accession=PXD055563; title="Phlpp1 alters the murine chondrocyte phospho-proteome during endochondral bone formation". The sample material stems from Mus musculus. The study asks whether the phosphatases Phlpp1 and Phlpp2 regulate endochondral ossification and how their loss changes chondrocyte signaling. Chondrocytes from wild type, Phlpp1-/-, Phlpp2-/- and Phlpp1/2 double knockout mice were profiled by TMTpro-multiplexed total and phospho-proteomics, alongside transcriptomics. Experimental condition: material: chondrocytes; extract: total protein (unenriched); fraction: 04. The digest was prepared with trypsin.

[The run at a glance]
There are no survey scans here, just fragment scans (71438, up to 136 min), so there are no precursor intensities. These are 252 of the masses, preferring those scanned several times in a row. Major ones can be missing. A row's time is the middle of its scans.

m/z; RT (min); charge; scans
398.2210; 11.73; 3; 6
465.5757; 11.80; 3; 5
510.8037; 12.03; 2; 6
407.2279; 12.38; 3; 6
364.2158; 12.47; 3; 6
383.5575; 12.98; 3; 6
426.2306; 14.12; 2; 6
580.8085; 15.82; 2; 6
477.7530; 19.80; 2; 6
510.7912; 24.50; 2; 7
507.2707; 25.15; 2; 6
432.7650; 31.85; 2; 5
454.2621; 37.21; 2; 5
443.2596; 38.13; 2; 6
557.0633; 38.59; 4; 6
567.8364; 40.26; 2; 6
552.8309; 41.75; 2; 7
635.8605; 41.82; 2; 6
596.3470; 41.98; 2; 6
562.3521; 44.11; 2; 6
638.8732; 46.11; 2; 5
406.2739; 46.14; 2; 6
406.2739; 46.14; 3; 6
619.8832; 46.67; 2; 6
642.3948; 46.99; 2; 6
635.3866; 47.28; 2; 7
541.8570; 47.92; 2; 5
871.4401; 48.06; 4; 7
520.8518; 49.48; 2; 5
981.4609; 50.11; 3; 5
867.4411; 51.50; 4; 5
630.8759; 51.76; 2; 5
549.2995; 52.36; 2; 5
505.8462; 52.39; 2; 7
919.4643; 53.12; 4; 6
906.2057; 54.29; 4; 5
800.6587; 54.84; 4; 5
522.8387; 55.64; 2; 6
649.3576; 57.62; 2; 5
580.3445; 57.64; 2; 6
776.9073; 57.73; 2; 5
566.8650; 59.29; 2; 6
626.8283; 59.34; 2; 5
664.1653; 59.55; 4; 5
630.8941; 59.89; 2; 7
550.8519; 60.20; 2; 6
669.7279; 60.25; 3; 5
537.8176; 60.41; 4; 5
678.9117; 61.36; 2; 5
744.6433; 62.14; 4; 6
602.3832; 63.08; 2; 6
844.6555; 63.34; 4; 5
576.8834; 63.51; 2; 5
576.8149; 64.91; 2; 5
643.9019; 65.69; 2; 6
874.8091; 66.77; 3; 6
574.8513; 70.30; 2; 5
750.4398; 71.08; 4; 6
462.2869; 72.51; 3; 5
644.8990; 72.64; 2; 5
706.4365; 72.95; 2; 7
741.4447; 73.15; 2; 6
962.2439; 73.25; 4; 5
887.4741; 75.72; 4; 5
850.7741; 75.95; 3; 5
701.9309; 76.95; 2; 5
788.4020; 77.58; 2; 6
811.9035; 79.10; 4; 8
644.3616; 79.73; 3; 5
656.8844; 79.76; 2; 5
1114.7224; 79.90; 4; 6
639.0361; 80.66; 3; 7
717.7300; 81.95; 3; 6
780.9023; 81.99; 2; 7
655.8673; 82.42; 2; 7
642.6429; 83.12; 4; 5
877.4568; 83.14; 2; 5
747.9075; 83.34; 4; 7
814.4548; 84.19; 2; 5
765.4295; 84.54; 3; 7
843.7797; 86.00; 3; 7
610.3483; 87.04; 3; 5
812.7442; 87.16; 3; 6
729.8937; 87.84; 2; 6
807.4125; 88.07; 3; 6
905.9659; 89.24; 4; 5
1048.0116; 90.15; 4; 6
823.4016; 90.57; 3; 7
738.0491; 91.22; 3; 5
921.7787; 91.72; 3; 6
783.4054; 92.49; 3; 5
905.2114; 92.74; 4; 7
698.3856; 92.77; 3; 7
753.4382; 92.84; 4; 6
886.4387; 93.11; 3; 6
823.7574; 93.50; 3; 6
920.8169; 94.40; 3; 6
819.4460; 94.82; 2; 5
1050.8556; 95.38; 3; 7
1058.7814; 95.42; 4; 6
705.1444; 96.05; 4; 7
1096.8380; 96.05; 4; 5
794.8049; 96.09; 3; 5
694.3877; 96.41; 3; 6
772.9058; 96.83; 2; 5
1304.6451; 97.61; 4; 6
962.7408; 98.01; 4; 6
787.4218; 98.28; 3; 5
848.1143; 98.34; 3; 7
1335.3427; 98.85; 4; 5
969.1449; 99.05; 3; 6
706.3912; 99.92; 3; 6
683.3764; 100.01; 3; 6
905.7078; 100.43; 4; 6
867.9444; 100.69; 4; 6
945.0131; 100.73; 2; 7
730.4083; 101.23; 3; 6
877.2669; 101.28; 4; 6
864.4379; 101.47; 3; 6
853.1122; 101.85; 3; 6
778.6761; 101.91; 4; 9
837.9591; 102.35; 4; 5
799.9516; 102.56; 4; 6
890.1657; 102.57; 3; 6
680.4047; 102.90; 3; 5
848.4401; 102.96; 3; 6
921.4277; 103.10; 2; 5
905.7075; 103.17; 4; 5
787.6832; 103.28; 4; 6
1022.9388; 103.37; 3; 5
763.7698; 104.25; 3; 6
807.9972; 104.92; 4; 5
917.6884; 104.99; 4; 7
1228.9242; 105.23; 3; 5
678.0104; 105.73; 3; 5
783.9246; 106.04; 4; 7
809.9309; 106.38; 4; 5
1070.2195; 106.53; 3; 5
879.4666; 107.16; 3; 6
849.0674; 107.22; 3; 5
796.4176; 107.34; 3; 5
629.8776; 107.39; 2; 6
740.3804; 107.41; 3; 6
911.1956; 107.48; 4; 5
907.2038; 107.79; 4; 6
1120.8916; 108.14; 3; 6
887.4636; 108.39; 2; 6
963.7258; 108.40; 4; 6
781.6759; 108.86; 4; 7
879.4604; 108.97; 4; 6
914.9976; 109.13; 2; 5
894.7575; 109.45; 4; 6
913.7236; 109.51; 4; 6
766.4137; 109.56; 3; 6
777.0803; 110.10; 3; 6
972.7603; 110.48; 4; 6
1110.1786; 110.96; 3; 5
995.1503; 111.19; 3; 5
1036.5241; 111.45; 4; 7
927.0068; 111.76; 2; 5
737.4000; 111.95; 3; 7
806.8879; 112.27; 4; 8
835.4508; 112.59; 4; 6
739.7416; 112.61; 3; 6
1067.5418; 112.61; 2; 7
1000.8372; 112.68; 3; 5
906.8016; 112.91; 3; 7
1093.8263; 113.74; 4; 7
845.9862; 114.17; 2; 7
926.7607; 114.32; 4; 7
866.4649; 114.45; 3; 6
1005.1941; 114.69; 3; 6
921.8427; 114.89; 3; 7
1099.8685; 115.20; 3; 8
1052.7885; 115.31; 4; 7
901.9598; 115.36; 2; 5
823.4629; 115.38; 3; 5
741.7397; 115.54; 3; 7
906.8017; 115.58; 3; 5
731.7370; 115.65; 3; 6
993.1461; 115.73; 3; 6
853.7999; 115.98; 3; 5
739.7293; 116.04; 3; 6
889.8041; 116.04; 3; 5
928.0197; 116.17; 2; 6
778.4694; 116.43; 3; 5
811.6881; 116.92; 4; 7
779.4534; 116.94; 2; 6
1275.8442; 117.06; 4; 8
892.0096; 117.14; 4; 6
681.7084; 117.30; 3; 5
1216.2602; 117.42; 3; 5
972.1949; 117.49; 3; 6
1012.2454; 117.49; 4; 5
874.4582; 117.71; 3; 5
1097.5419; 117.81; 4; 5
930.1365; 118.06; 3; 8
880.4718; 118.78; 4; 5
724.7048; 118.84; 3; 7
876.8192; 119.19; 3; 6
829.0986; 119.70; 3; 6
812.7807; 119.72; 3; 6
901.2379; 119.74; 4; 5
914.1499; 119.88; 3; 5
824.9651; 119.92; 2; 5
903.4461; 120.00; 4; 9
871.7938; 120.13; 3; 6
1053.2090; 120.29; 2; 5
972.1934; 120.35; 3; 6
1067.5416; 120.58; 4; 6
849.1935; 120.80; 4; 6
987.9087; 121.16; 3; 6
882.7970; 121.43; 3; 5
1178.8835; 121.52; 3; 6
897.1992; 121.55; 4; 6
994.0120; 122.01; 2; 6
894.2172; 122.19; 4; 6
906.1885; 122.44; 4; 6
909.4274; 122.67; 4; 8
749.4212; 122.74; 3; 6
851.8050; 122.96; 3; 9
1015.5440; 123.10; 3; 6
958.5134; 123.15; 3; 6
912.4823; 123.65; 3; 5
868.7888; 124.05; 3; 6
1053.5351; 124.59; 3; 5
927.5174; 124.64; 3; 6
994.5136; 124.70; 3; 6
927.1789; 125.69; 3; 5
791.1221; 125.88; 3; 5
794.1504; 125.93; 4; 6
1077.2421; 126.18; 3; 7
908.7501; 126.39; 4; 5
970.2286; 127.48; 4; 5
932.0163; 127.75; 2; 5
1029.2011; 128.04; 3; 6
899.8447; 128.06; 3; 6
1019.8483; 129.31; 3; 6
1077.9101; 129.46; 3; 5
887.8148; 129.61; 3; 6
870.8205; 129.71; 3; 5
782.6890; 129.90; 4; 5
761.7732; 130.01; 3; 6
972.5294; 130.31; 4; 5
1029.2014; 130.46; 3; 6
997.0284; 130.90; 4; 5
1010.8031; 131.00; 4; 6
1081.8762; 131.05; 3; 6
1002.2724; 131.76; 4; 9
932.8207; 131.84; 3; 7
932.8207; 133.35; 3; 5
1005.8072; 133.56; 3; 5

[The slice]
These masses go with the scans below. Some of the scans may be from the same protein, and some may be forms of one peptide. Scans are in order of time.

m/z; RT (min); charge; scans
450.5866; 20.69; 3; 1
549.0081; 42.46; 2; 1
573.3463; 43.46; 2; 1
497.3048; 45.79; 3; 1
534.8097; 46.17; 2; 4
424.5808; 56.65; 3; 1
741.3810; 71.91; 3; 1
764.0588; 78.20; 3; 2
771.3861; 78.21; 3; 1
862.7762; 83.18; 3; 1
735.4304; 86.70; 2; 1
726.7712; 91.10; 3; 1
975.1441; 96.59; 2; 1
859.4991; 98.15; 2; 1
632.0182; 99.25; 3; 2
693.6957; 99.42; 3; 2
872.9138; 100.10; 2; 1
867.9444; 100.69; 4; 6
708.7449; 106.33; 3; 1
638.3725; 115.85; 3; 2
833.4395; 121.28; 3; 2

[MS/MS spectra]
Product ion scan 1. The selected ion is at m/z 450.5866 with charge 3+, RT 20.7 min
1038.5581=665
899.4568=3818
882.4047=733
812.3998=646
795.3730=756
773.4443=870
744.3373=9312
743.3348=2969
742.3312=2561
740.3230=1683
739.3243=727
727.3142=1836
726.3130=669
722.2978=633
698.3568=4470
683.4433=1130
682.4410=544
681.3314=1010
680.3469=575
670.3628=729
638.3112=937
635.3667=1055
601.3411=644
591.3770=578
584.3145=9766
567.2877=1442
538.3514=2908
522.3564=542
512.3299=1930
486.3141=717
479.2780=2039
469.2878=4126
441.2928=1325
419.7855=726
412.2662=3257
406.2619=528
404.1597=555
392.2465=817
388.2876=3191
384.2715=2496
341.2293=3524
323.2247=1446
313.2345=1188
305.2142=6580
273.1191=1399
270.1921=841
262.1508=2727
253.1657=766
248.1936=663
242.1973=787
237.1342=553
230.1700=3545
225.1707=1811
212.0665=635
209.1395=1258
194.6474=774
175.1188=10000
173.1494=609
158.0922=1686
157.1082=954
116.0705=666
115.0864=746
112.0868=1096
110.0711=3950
Explained peaks: 538.35 y2+ +SK[+304.2071] | 270.19 b2+ +RL | 341.23 b3+ +A | 412.27 b4+ +A | 469.29 b5+ +G | 584.31 b6+ +D | 698.36 b7+ +N | 812.40 b8+ +N | 635.37 y3-NH3+ | 253.17 b2-NH3+ | 567.29 b6-NH3+ | 680.35 b7-H2O+ | 681.33 b7-NH3+ | 795.37 b8-NH3+ | 882.40 b9-NH3+ | 242.20 a2+ | 313.23 a3+ | 384.27 a4+ | 441.29 a5+ | 670.36 a7+ | 112.09 imm R-NH3 | 305.21 whole tag
Match: RLAAGDNNSK[+304.2071]
P(correct): 99%
Protein: Ras GTPase-activating-like protein IQGAP1 (Iqgap1, Q9JKF1)

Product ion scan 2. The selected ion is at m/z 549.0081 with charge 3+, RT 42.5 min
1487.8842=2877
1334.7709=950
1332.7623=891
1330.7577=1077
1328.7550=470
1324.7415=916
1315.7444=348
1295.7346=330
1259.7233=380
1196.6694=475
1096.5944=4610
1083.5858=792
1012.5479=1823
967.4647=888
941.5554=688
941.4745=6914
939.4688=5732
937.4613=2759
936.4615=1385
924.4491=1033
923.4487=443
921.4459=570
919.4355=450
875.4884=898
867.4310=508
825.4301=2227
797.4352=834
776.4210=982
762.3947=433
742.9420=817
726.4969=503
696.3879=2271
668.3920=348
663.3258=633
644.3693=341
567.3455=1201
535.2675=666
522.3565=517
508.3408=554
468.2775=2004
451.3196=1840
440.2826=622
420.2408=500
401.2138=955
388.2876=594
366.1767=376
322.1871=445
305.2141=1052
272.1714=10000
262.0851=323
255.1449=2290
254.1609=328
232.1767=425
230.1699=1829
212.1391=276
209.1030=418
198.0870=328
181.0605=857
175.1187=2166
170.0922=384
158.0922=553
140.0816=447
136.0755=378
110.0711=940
Explained peaks: 451.32 y1+ +K[+304.2071] | 508.34 y2+ +G | 420.24 b1+ +[+304.2071]-D | 535.27 b2+ +D | 305.21 whole tag
Match: [+304.2071]-DDIGK[+304.2071]GK[+304.2071]
P(correct): 90%
Protein: Selection and upkeep of intraepithelial T-cells protein 2 (Skint2, A7XUX6) (or a close relative)

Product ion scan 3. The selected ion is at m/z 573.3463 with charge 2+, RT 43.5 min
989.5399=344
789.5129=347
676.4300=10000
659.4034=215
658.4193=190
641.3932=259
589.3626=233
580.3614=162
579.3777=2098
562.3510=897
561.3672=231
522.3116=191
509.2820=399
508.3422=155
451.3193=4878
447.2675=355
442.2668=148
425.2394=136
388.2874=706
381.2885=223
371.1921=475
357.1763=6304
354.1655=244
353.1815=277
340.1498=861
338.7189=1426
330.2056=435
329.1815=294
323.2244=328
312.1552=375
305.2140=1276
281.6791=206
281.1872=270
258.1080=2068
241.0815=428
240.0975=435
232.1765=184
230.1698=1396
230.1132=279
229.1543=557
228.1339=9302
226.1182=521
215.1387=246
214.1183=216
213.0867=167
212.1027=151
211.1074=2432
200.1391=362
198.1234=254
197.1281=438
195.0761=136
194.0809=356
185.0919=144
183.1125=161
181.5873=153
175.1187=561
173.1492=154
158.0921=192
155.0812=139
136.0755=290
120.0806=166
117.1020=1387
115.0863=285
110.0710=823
Explained peaks: 451.32 y1+ +K[+304.2071] | 579.38 y2+ +Q | 676.43 y3+ +P | 789.51 y4+ +I | 228.13 b2+ +VQ | 357.18 b3+ +E | 561.37 y2-H2O+ | 562.35 y2-NH3+ | 658.42 y3-H2O+ | 659.40 y3-NH3+ | 211.11 b2-NH3+ | 340.15 b3-NH3+ | 200.14 a2+ | 329.18 a3+ | 198.12 internal PQ-CO | 226.12 internal PQ | 230.11 internal QE-CO | 240.10 internal QE-H2O | 258.11 internal QE | 353.18 internal QEI-H2O | 371.19 internal QEI | 305.21 whole tag
Match: VQEIPQK[+304.2071]
P(correct): 98%
Protein: GDP-mannose 4,6 dehydratase (Gmds, Q8K0C9)

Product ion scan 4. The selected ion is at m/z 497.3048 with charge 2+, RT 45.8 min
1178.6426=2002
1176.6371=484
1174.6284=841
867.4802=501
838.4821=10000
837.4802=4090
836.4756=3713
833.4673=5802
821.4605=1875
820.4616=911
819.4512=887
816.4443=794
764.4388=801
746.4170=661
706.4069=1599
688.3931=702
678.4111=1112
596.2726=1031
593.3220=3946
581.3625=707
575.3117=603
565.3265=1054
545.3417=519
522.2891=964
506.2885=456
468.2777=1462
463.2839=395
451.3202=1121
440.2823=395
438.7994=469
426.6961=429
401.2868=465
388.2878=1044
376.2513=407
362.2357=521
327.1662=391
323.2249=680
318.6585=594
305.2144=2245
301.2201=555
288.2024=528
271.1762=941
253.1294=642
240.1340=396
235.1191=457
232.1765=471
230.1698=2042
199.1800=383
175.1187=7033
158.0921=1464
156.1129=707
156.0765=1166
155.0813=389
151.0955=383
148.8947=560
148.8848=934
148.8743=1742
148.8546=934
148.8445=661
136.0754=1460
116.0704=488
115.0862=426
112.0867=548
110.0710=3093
Explained peaks: 175.12 y1+ +R | 288.20 y2+ +L | 401.29 y3+ +L | 545.34 y5+ +GS | 362.24 b1+ +[+304.2071]-G | 506.29 b3+ +SG | 593.32 b4+ +S | 706.41 b5+ +L | 158.09 y1-NH3+ | 271.18 y2-NH3+ | 575.31 b4-H2O+ | 688.39 b5-H2O+ | 565.33 a4+ | 678.41 a5+ | 112.09 imm R-NH3 | 305.21 whole tag
Match: [+304.2071]-GSGSLLR
P(correct): 99%
Protein: E3 ubiquitin-protein ligase CBL (Cbl, P22682)

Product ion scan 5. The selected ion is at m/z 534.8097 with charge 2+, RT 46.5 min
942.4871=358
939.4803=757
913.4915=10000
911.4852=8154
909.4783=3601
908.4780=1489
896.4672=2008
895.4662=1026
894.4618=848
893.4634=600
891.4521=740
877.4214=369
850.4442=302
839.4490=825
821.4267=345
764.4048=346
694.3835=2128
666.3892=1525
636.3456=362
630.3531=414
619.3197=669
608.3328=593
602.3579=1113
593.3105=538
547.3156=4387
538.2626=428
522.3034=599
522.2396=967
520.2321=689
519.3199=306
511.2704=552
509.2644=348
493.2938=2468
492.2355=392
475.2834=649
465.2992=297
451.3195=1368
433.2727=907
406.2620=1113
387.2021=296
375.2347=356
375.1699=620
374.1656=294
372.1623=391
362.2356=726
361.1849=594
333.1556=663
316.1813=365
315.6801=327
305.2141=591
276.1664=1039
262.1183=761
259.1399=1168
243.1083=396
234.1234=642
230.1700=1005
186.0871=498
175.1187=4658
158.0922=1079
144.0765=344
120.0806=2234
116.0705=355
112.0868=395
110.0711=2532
Explained peaks: 175.12 y1+ +R | 276.17 y2+ +T | 375.23 y3+ +V | 522.30 y4+ +F | 636.35 y5+ +N | 362.24 b1+ +[+304.2071]-G | 433.27 b2+ +A | 547.32 b3+ +N | 694.38 b4+ +F | 158.09 y1-NH3+ | 259.14 y2-NH3+ | 619.32 y5-NH3+ | 519.32 a3+ | 666.39 a4+ | 333.16 internal ANF | 361.18 internal NFV | 112.09 imm R-NH3 | 120.08 imm F | 305.21 whole tag
Match: [+304.2071]-GANFVTR
P(correct): 99%
Protein: GDP-mannose 4,6 dehydratase (Gmds, Q8K0C9)

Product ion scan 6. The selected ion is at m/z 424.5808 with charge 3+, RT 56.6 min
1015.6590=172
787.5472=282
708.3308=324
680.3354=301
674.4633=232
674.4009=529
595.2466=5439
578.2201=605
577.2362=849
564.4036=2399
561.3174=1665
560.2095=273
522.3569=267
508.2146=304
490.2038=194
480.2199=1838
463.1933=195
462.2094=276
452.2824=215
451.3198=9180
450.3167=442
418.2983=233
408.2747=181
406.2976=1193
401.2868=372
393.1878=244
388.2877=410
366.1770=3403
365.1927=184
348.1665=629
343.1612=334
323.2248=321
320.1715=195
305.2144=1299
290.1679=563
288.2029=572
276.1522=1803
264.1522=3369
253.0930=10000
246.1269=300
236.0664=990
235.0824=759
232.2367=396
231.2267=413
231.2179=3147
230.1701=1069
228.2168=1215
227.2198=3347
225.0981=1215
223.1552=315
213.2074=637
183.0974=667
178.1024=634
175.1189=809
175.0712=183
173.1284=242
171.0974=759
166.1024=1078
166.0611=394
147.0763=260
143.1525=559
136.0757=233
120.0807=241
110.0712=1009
Explained peaks: 451.32 y1+ +K[+304.2071] | 564.40 y2+ +I | 253.09 b2+ +DH | 366.18 b3+ +I | 480.22 b4+ +N | 595.25 b5+ +D | 708.33 b6+ +I | 235.08 b2-H2O+ | 348.17 b3-H2O+ | 462.21 b4-H2O+ | 463.19 b4-NH3+ | 577.24 b5-H2O+ | 578.22 b5-NH3+ | 225.10 a2+ | 680.34 a6+ | 343.16 internal IND | 365.19 internal HIN | 110.07 imm H | 305.21 whole tag
Match: DHINDIIK[+304.2071]
P(correct): 99%
Protein: Ras GTPase-activating-like protein IQGAP1 (Iqgap1, Q9JKF1)

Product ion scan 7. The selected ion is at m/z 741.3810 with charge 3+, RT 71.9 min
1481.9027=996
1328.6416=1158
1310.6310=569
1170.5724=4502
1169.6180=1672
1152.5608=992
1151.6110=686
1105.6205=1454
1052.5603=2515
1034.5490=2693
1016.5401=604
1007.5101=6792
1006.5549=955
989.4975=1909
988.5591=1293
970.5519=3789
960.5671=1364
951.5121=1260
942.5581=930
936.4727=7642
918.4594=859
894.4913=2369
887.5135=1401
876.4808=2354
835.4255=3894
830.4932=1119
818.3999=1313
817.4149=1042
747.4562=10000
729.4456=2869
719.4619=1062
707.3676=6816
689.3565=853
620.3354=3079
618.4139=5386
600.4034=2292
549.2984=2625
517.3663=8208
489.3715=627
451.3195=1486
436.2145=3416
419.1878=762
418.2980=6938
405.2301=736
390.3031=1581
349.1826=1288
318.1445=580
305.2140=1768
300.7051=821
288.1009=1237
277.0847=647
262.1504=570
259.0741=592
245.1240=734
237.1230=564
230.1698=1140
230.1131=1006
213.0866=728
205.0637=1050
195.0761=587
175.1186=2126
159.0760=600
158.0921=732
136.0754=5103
Explained peaks: 175.12 y1+ +R | 262.15 y2+ +S | 349.18 y3+ +S | 436.21 y4+ +S | 549.30 y5+ +L | 620.34 y6+ +A | 707.37 y7+ +S | 835.43 y8+ +Q | 936.47 y9+ +T | 1007.51 y10+ +A | 1170.57 y11+ +Y | 1328.64 y13+ +GT | 418.30 b1+ +[+304.2071]-L | 517.37 b2+ +V | 618.41 b3+ +T | 747.46 b4+ +E | 894.49 b5+ +M[+15.9949] | 951.51 b6+ +G | 1052.56 b7+ +T | 158.09 y1-NH3+ | 245.12 y2-NH3+ | 419.19 y4-NH3+ | 689.36 y7-H2O+ | 817.41 y8-H2O+ | 818.40 y8-NH3+ | 918.46 y9-H2O+ | 989.50 y10-H2O+ | 1152.56 y11-H2O+ | 1310.63 y13-H2O+ | 600.40 b3-H2O+ | 729.45 b4-H2O+ | 830.49 b5-CH4SO+ | 876.48 b5-H2O+ | 887.51 b6-CH4SO+ | 988.56 b7-CH4SO+ | 1034.55 b7-H2O+ | 390.30 a1+ | 489.37 a2+ | 719.46 a4+ | 159.08 internal GT | 205.06 internal M[+15.9949]G | 230.11 internal TQ | 259.07 internal EM[+15.9949]-H2O | 277.08 internal EM[+15.9949] | 136.08 imm Y | 305.21 whole tag
Match: [+304.2071]-LVTEM[+15.9949]GTYATQSALSSSR
P(correct): 99%
Protein: Coatomer subunit beta (Copb1, Q9JIF7)

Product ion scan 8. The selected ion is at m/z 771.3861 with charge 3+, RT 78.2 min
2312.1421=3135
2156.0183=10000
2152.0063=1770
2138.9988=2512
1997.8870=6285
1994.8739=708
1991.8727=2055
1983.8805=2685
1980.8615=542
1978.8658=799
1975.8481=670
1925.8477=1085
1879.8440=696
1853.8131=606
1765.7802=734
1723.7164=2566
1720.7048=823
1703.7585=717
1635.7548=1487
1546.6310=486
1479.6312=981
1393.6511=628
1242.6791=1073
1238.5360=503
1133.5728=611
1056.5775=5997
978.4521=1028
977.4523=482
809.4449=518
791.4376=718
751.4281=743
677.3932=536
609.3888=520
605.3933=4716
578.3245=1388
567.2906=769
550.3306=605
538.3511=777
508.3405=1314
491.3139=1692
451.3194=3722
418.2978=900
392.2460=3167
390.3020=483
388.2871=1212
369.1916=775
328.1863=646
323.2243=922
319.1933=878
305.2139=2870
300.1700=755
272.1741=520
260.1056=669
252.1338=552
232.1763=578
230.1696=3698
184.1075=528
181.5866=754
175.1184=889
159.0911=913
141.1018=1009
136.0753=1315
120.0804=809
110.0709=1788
Explained peaks: 451.32 y1+ +K[+304.2071] | 538.35 y2+ +S | 609.39 y3+ +A | 1133.57 y8+ | 567.29 y8++ | 1393.65 y10+ +ME | 1635.75 y12+ +NQ | 392.25 b1+ +[+304.2071]-S | 578.32 b2+ +W | 677.39 b3+ +V | 791.44 b4+ +N | 1703.76 b12+ | 550.33 a2+ | 2312.14 precursor+ | 159.09 imm W | 305.21 whole tag
Match: [+304.2071]-SWVNQMESQTGEASK[+304.2071] + a sodium ion in place of a proton (+21.982 Da) (site open)
P(correct): 90%
Protein: Ras GTPase-activating-like protein IQGAP1 (Iqgap1, Q9JKF1)

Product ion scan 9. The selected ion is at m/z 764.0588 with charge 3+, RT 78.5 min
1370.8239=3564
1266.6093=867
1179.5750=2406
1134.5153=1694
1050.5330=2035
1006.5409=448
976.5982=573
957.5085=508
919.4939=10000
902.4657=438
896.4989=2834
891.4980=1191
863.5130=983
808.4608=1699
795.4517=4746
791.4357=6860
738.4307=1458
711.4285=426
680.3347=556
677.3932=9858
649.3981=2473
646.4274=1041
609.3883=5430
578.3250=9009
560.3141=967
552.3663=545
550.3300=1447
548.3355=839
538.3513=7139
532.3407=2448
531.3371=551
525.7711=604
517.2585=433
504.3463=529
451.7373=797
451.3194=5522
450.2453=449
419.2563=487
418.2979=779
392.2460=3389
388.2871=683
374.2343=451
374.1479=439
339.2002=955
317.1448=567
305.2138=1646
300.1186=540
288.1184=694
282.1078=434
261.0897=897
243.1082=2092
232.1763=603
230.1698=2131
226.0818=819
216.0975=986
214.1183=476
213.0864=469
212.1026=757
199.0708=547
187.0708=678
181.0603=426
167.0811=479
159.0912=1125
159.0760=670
Against scan 8, the neutral mass is about 21.98 Da lighter. Shared peaks include that scan's b1+, b2+, b3+, b4+, y1+, y2+ and y3+.
Explained peaks: 451.32 y1+ +K[+304.2071] | 538.35 y2+ +S | 609.39 y3+ +A | 738.43 y4+ +E | 795.45 y5+ +G | 896.50 y6+ +T | 392.25 b1+ +[+304.2071]-S | 578.33 b2+ +W | 677.39 b3+ +V | 791.44 b4+ +N | 919.49 b5+ +Q | 1050.53 b6+ +M | 1179.58 b7+ +E | 1266.61 b8+ +S | 1006.54 y7-H2O+ | 560.31 b2-H2O+ | 902.47 b5-NH3+ | 550.33 a2+ | 649.40 a3+ | 891.50 a5+ | 159.08 internal TG | 187.07 internal GE | 214.12 internal VN | 216.10 internal SQ | 243.11 internal NQ | 261.09 internal ME | 288.12 internal TGE | 317.14 internal SQT | 374.15 internal NQM | 159.09 imm W | 305.21 whole tag
Match: [+304.2071]-SWVNQMESQTGEASK[+304.2071]
P(correct): 99%
Protein: Ras GTPase-activating-like protein IQGAP1 (Iqgap1, Q9JKF1)

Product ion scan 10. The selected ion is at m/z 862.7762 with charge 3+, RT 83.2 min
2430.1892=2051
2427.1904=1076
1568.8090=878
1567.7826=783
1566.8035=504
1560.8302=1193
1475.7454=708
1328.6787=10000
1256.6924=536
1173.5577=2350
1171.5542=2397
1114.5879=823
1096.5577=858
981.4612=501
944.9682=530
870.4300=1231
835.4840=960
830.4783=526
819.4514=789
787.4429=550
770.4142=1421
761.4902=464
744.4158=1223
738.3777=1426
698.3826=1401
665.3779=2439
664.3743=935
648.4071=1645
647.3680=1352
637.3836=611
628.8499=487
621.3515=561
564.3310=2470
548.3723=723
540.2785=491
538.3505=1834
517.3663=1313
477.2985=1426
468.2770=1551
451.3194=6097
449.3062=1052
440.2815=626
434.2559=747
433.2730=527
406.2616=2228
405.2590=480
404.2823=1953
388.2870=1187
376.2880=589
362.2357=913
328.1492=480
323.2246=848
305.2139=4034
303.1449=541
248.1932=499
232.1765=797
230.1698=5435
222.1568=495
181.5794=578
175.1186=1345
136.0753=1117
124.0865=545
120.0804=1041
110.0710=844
Explained peaks: 451.32 y1+ +K[+304.2071] | 538.35 y2+ +S | 698.38 y3+ +C[+57.0215] | 870.43 y5+ +GD | 468.28 b1+ +[+304.2071]-Y | 787.44 b3+ +YR | 1114.59 b6+ +PTE | 1328.68 b8+ +VD | 1475.75 b9+ +F | 738.38 b9++ | 944.97 b13++ | 981.46 y6-NH3+ | 770.41 b3-NH3+ | 440.28 a1+ | 328.15 internal PTE | 120.08 imm F | 136.08 imm Y | 305.21 whole tag
Match: [+304.2071]-YYRPTEVDFLQGDC[+57.0215]SK[+304.2071]
P(correct): 99%
Protein: GDP-mannose 4,6 dehydratase (Gmds, Q8K0C9)

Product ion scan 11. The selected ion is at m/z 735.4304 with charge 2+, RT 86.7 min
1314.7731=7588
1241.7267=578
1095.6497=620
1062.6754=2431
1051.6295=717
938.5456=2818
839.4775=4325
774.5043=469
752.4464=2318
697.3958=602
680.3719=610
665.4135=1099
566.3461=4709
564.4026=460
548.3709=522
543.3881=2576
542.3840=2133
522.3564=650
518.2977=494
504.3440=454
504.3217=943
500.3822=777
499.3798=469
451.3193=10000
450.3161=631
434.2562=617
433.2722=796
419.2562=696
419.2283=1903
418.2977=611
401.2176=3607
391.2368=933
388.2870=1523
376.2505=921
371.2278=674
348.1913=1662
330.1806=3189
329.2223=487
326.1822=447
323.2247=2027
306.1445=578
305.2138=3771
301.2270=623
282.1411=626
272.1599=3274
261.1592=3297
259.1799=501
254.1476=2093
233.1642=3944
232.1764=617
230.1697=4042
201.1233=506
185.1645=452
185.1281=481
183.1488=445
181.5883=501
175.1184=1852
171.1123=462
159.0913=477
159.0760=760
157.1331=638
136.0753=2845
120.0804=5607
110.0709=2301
Explained peaks: 451.32 y1+ +K[+304.2071] | 566.35 y2+ +D | 665.41 y3+ +V | 752.45 y4+ +S | 839.48 y5+ +S | 938.55 y6+ +V | 1051.63 y7+ +I | 261.16 b2+ +FL | 348.19 b3+ +S | 419.23 b4+ +A | 330.18 b3-H2O+ | 401.22 b4-H2O+ | 233.16 a2+ | 157.13 internal AI-CO | 159.08 internal SA | 185.13 internal AI | 201.12 internal LS | 254.15 internal LSA-H2O | 272.16 internal LSA | 371.23 internal SAIV | 120.08 imm F | 305.21 whole tag
Match: FLSAIVSSVDK[+304.2071]
P(correct): 99%
Protein: Ras GTPase-activating-like protein IQGAP1 (Iqgap1, Q9JKF1)

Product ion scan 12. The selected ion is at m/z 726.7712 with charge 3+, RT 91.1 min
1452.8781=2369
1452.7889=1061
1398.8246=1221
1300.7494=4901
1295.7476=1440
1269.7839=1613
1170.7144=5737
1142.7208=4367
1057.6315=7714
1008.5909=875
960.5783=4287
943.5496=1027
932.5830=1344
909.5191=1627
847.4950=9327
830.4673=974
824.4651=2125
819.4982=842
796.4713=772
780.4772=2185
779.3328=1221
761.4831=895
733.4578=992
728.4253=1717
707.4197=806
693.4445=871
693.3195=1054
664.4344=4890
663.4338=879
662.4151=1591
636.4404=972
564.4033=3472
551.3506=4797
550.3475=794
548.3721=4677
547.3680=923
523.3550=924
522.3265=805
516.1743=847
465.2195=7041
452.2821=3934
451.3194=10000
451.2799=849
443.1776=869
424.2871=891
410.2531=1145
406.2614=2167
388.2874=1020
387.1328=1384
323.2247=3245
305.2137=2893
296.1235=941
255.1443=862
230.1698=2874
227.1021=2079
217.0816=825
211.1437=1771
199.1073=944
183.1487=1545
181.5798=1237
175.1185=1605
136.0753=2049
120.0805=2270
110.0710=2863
Explained peaks: 451.32 y1+ +K[+304.2071] | 564.40 y2+ +I | 693.44 y3+ +E | 780.48 y4+ +S | 909.52 y5+ +E | 1008.59 y6+ +V | 847.50 b5+ | 960.58 b6+ +I | 1057.63 b7+ +P | 1170.71 b8+ +I | 1269.78 b9+ +V | 1398.82 b10+ +E | 830.47 b5-NH3+ | 943.55 b6-NH3+ | 819.50 a5+ | 932.58 a6+ | 1142.72 a8+ | 305.21 whole tag
Match: [+304.2071]-RSLGEIPIVESEIK[+304.2071]
P(correct): 99%
Protein: Coatomer subunit beta (Copb1, Q9JIF7)

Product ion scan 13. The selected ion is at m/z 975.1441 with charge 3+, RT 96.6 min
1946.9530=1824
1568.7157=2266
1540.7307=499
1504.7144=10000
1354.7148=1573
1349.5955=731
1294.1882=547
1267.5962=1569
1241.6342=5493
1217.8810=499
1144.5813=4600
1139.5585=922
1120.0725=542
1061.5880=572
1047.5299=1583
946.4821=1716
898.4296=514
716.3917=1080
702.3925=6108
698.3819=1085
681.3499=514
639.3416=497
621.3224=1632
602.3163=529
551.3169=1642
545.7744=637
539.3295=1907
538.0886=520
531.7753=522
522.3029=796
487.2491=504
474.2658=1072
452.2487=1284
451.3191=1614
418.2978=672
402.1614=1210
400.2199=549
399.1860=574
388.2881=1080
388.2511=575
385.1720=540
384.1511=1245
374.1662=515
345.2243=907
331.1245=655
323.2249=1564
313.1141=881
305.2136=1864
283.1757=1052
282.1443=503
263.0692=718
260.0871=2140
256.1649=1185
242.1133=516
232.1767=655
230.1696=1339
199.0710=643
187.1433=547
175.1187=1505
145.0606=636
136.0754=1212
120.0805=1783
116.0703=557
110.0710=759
Explained peaks: 175.12 y1+ +R | 345.22 y3+ +GL | 474.27 y4+ +E | 716.39 y6+ +LE | 946.48 y8+ +TE | 1047.53 y9+ +T | 1144.58 y10+ +P | 1241.63 y11+ +P | 621.32 y11++ | 1354.71 y12+ +L | 1568.72 b10+ | 698.38 y6-H2O+ | 1504.71 b10-CH4SO+ | 305.21 whole tag
Match: [+304.2071]-RWM[+15.9949]EAC[+57.0215]LGEDLPPTTELEEGLR picked at isotope +1
P(correct): 70%
Close rivals: [+304.2071]-RW[+15.9949]MEAC[+57.0215]LGEDLPPTTELEEGLR picked at isotope +1 (15%)
Localization is not certain.
Protein: Ras GTPase-activating-like protein IQGAP1 (Iqgap1, Q9JKF1)

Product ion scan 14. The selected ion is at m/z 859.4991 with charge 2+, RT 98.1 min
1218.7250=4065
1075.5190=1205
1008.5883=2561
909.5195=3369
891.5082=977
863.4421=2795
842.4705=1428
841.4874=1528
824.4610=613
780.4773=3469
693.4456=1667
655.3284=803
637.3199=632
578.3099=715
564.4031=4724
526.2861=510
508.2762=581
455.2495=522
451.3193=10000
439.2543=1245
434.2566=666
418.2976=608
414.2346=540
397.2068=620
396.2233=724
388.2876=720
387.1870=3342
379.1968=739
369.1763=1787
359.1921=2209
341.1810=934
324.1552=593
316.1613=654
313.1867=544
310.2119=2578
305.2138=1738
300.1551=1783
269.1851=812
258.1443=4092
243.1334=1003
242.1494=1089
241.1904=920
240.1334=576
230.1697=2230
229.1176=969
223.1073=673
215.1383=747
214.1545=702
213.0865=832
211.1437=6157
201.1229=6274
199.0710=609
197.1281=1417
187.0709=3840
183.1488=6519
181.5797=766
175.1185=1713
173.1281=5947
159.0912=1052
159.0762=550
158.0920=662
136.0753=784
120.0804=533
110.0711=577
Against scan 12, this peptide measures about 460.31 Da lighter. Recurring here: that scan's y1+, y2+, y3+, y4+, y5+ and y6+. Shifted by that mass: scan 12's b5+ to 387.19 (b4+ here).
Explained peaks: 451.32 y1+ +K[+304.2071] | 564.40 y2+ +I | 693.45 y3+ +E | 780.48 y4+ +S | 909.52 y5+ +E | 1008.59 y6+ +V | 1218.73 y8+ +PI | 201.12 b2+ +SL | 258.14 b3+ +G | 387.19 b4+ +E | 891.51 y5-H2O+ | 240.13 b3-H2O+ | 369.18 b4-H2O+ | 173.13 a2+ | 359.19 a4+ | 159.08 internal GE-CO | 183.15 internal IP-CO | 187.07 internal GE | 211.14 internal IP | 215.14 internal EI-CO | 229.12 internal VE | 243.13 internal EI | 300.16 internal LGE | 310.21 internal PIV | 397.21 internal GEIP | 439.25 internal PIVE | 526.29 internal PIVES | 655.33 internal PIVESE | 305.21 whole tag
Match: SLGEIPIVESEIK[+304.2071]
P(correct): 99%
Protein: Coatomer subunit beta (Copb1, Q9JIF7)

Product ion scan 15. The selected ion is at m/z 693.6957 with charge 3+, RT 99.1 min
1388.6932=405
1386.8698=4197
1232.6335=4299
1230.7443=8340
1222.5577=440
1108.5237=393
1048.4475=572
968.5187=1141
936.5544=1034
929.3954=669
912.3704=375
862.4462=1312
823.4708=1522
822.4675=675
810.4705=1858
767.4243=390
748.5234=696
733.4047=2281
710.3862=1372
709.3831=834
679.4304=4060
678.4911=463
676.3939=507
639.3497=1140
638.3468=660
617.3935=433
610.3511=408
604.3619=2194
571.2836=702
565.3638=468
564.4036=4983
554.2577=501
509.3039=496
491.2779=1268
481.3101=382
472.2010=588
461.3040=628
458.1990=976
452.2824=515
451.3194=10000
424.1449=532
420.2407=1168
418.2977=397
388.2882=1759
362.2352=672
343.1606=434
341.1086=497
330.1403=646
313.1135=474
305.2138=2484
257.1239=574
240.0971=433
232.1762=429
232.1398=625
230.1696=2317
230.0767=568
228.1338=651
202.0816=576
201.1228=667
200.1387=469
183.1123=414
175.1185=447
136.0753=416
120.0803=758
Explained peaks: 451.32 y1+ +K[+304.2071] | 564.40 y2+ +I | 679.43 y3+ +D | 810.47 y4+ +M | 202.08 b2+ +SN | 330.14 b3+ +Q | 458.20 b4+ +Q | 571.28 b5+ +L | 929.40 b8+ +END | 313.11 b3-NH3+ | 554.26 b5-NH3+ | 912.37 b8-NH3+ | 343.16 internal NDL | 472.20 internal LEND | 305.21 whole tag
Match: SNQQLENDLNLMDIK[+304.2071]
P(correct): 99%
Protein: Ras GTPase-activating-like protein IQGAP1 (Iqgap1, Q9JKF1)

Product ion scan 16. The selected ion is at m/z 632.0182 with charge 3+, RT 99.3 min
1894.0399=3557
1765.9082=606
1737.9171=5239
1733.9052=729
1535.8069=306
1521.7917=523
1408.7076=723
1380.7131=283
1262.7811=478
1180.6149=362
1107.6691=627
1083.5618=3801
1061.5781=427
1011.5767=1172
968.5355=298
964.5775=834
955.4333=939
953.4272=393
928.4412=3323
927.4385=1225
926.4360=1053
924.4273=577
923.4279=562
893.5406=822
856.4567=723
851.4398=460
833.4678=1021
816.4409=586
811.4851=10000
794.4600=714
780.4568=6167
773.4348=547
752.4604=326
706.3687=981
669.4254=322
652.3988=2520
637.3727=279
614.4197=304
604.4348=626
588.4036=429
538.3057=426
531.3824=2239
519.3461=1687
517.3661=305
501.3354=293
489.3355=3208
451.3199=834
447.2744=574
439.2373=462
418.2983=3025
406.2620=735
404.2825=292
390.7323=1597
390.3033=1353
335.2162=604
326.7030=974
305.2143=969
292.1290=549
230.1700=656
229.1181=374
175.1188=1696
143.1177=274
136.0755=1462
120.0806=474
Explained peaks: 175.12 y1+ +R | 811.49 y7+ | 406.26 b1+ +[+304.2071]-T | 519.35 b2+ +L | 968.54 b6+ | 1083.56 b7+ +D | 1180.61 b8+ +P | 1408.71 b10+ +PM | 1521.79 b11+ +I | 794.46 y7-NH3+ | 501.34 b2-H2O+ | 614.42 b3-H2O+ | 604.43 a3+ | 1380.71 a10+ | 1894.04 precursor+ | 439.24 internal PPMI | 538.31 internal PPMIV | 637.37 internal PPMIVV | 305.21 whole tag
Match: [+304.2071]-TLINAEDPPMIVVR + a sodium ion in place of a proton (+21.982 Da) (site open)
P(correct): 90%
Protein: Ras GTPase-activating-like protein IQGAP1 (Iqgap1, Q9JKF1)

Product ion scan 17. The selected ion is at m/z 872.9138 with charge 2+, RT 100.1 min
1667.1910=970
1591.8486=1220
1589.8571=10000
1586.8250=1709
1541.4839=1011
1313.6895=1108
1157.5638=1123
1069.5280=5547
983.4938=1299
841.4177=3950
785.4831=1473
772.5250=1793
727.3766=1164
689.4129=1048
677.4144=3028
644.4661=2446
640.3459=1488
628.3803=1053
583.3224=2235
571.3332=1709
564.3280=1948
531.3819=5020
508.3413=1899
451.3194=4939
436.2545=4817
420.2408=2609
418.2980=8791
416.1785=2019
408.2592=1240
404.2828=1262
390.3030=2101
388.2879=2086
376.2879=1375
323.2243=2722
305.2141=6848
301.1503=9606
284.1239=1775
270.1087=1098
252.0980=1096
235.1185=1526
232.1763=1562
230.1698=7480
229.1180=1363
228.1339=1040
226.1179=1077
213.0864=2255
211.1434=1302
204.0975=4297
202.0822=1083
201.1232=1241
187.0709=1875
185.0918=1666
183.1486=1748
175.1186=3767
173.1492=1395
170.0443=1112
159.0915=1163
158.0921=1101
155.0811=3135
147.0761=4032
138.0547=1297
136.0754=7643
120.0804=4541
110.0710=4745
Explained peaks: 147.08 y1+ +Q | 204.10 y2+ +G | 301.15 y3+ +P | 416.18 y4+ +D | 436.25 b1+ +[+304.2071]-M | 583.32 b2+ +F | 640.35 b3+ +G | 727.38 b4+ +S | 841.42 b5+ +N | 1069.53 b7+ +LD | 187.07 y2-NH3+ | 284.12 y3-NH3+ | 408.26 a1+ | 270.11 internal DPG | 120.08 imm F | 305.21 whole tag
Match: [+304.2071]-MFGSNLDLM[+15.9949]DPGQ
P(correct): 99%
Protein: cAMP-dependent protein kinase type II-alpha regulatory subunit (Prkar2a, P12367)

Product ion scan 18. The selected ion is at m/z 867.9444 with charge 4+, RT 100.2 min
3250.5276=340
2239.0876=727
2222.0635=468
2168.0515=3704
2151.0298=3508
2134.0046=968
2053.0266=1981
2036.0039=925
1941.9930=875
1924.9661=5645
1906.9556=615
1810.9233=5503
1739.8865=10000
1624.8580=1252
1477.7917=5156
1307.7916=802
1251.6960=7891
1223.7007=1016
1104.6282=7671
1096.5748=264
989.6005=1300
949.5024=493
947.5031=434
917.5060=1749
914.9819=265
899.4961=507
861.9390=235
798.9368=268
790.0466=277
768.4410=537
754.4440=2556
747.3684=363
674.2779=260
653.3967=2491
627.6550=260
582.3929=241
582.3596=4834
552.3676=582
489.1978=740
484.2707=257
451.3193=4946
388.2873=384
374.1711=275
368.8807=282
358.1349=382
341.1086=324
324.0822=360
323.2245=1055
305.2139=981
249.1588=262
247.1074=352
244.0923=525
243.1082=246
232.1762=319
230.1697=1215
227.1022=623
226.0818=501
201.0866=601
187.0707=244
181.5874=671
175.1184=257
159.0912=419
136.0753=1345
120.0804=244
Explained peaks: none made
Match: unidentified

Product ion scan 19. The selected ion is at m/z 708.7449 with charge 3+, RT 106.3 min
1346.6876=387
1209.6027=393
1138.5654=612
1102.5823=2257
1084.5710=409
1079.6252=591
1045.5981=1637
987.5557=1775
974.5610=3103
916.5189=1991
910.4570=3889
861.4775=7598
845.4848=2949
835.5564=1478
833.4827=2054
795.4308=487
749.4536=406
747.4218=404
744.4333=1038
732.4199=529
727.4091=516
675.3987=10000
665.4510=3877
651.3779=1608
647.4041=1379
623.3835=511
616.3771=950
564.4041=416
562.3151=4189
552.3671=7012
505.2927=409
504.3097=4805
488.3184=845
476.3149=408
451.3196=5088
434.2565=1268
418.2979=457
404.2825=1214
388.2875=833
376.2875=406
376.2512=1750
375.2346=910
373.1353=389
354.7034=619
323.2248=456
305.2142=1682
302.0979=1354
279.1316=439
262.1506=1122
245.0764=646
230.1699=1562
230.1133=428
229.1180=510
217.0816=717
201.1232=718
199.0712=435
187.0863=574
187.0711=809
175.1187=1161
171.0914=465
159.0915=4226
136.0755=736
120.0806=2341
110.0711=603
Explained peaks: 451.32 y1+ +K[+304.2071] | 552.37 y2+ +T | 665.45 y3+ +I | 835.56 y5+ +GL | 1079.63 y7+ +N[+0.9840]E | 434.26 b1+ +[+304.2071]-E | 562.32 b2+ +Q | 675.40 b3+ +L | 861.48 b4+ +W | 974.56 b5+ +L | 1045.60 b6+ +A | 1346.69 b9+ +N[+0.9840]EG | 647.40 a3+ | 833.48 a4+ | 187.07 internal AN[+0.9840] | 217.08 internal N[+0.9840]E-CO | 245.08 internal N[+0.9840]E | 302.10 internal N[+0.9840]EG | 373.14 internal AN[+0.9840]EG | 159.09 imm W | 305.21 whole tag
Match: [+304.2071]-EQLWLAN[+0.9840]EGLITK[+304.2071]
P(correct): 95%
Protein: Ras GTPase-activating-like protein IQGAP1 (Iqgap1, Q9JKF1)

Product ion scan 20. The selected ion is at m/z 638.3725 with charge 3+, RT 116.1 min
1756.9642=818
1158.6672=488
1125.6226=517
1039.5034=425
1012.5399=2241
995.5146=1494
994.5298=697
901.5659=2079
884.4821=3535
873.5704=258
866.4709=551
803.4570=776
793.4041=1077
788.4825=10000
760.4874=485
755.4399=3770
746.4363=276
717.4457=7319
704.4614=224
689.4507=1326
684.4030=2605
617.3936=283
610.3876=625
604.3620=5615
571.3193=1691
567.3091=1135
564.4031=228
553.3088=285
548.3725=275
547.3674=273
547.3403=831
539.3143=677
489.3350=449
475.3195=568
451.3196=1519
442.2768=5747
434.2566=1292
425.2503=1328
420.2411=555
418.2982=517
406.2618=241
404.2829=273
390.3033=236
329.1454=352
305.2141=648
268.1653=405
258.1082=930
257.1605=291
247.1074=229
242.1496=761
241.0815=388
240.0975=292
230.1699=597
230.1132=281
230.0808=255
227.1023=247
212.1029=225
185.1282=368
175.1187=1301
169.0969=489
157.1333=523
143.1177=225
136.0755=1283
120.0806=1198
Explained peaks: 175.12 y1+ +R | 442.28 y4+ +PAV | 571.32 y5+ +E | 684.40 y6+ +L | 755.44 y7+ +A | 884.48 y8+ +E | 1012.54 y9+ +Q | 1125.62 y10+ +L | 434.26 b1+ +[+304.2071]-E | 547.34 b2+ +L | 604.36 b3+ +G | 717.45 b4+ +L | 788.48 b5+ +A | 901.57 b6+ +L | 1158.67 b8+ +QE | 257.16 y2-NH3+ | 425.25 y4-NH3+ | 553.31 y5-H2O+ | 866.47 y8-H2O+ | 994.53 y9-H2O+ | 995.51 y9-NH3+ | 406.26 a1+ | 689.45 a4+ | 760.49 a5+ | 873.57 a6+ | 157.13 internal LA-CO | 169.10 internal PA | 185.13 internal LA | 227.10 internal EP | 230.11 internal QE-CO | 240.10 internal QE-H2O | 242.15 internal LQ | 258.11 internal QE | 268.17 internal PAV | 329.15 internal QEA | 305.21 whole tag
Match: [+304.2071]-ELGLALQEALEPAVR
P(correct): 99%
Protein: Exosome complex component MTR3 (Exosc6, Q8BTW3)

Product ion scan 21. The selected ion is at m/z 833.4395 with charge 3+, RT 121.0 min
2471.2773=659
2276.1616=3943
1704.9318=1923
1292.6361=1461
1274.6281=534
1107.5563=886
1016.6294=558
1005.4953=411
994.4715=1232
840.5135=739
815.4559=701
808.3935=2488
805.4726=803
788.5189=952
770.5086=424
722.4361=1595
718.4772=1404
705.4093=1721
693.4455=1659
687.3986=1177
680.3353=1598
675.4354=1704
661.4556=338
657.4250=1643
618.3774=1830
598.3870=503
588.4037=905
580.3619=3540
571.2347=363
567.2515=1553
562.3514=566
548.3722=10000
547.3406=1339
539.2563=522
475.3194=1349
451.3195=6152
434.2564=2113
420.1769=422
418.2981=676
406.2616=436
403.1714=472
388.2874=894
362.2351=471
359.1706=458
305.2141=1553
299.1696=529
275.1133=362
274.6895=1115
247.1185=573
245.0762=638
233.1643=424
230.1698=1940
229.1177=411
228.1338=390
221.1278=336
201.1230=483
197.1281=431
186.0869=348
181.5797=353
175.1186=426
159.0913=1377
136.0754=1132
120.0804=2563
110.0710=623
Explained peaks: 451.32 y1+ +K[+304.2071] | 548.37 y2+ +P | 274.69 y2++ | 661.46 y3+ +L | 718.48 y4+ +G | 567.25 b5+ | 680.34 b6+ +I | 808.39 b7+ +Q | 994.47 b8+ +W | 1107.56 b9+ +L | 1292.64 b11+ +NA | 1274.63 b11-H2O+ | 539.26 a5+ | 299.17 internal LNA | 110.07 imm H | 159.09 imm W | 305.21 whole tag
Match: HTDNVIQWLNAMDEIGLPK[+304.2071]
P(correct): 99%
Protein: Ras GTPase-activating-like protein IQGAP1 (Iqgap1, Q9JKF1)

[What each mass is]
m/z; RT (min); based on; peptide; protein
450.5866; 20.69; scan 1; RLAAGDNNSK[+304.2071]; Iqgap1
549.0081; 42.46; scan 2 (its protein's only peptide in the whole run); [+304.2071]-DDIGK[+304.2071]GK[+304.2071]; Skint2 (or a close relative) (rests on one peptide)
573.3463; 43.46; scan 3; VQEIPQK[+304.2071]; Gmds
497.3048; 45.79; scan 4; [+304.2071]-GSGSLLR; Cbl
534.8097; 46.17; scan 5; [+304.2071]-GANFVTR; Gmds
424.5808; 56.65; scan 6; DHINDIIK[+304.2071]; Iqgap1
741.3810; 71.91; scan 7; [+304.2071]-LVTEM[+15.9949]GTYATQSALSSSR; Copb1
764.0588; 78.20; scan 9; [+304.2071]-SWVNQMESQTGEASK[+304.2071]; Iqgap1
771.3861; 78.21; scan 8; [+304.2071]-SWVNQMESQTGEASK[+304.2071], carrying a sodium ion in place of a proton (+21.982 Da) at an undetermined site; Iqgap1
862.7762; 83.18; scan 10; [+304.2071]-YYRPTEVDFLQGDC[+57.0215]SK[+304.2071]; Gmds
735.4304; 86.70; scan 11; FLSAIVSSVDK[+304.2071]; Iqgap1
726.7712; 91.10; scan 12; [+304.2071]-RSLGEIPIVESEIK[+304.2071]; Copb1
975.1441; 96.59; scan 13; [+304.2071]-RWM[+15.9949]EAC[+57.0215]LGEDLPPTTELEEGLR picked at isotope +1 (site uncertain); Iqgap1
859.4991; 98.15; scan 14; SLGEIPIVESEIK[+304.2071]; Copb1
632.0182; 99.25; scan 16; [+304.2071]-TLINAEDPPMIVVR, carrying a sodium ion in place of a proton (+21.982 Da) at an undetermined site; Iqgap1
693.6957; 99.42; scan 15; SNQQLENDLNLMDIK[+304.2071]; Iqgap1
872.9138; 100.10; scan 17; [+304.2071]-MFGSNLDLM[+15.9949]DPGQ; Prkar2a
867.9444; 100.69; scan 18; unassigned; -
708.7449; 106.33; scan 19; [+304.2071]-EQLWLAN[+0.9840]EGLITK[+304.2071]; Iqgap1
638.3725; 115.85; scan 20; [+304.2071]-ELGLALQEALEPAVR; Exosc6
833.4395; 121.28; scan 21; HTDNVIQWLNAMDEIGLPK[+304.2071]; Iqgap1

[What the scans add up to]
- Scans 1, 6, 8, 9, 11, 13, 15, 16, 19 and 21: 9 peptides of Ras GTPase-activating-like protein IQGAP1 (Iqgap1, Q9JKF1). These scans cover residues 52-73, 112-130, 675-684, 739-751, 834-841, 857-870, 902-916, 1097-1111 and 1145-1155 of its 1657 residues.
- Scans 3, 5 and 10: 3 peptides of GDP-mannose 4,6 dehydratase (Gmds, Q8K0C9). These scans cover residues 162-168, 215-221 and 323-338 of its 372 residues.
- Scans 7, 12 and 14: 3 peptides of Coatomer subunit beta (Copb1, Q9JIF7). These scans cover residues 481-494 and 514-531 of its 953 residues.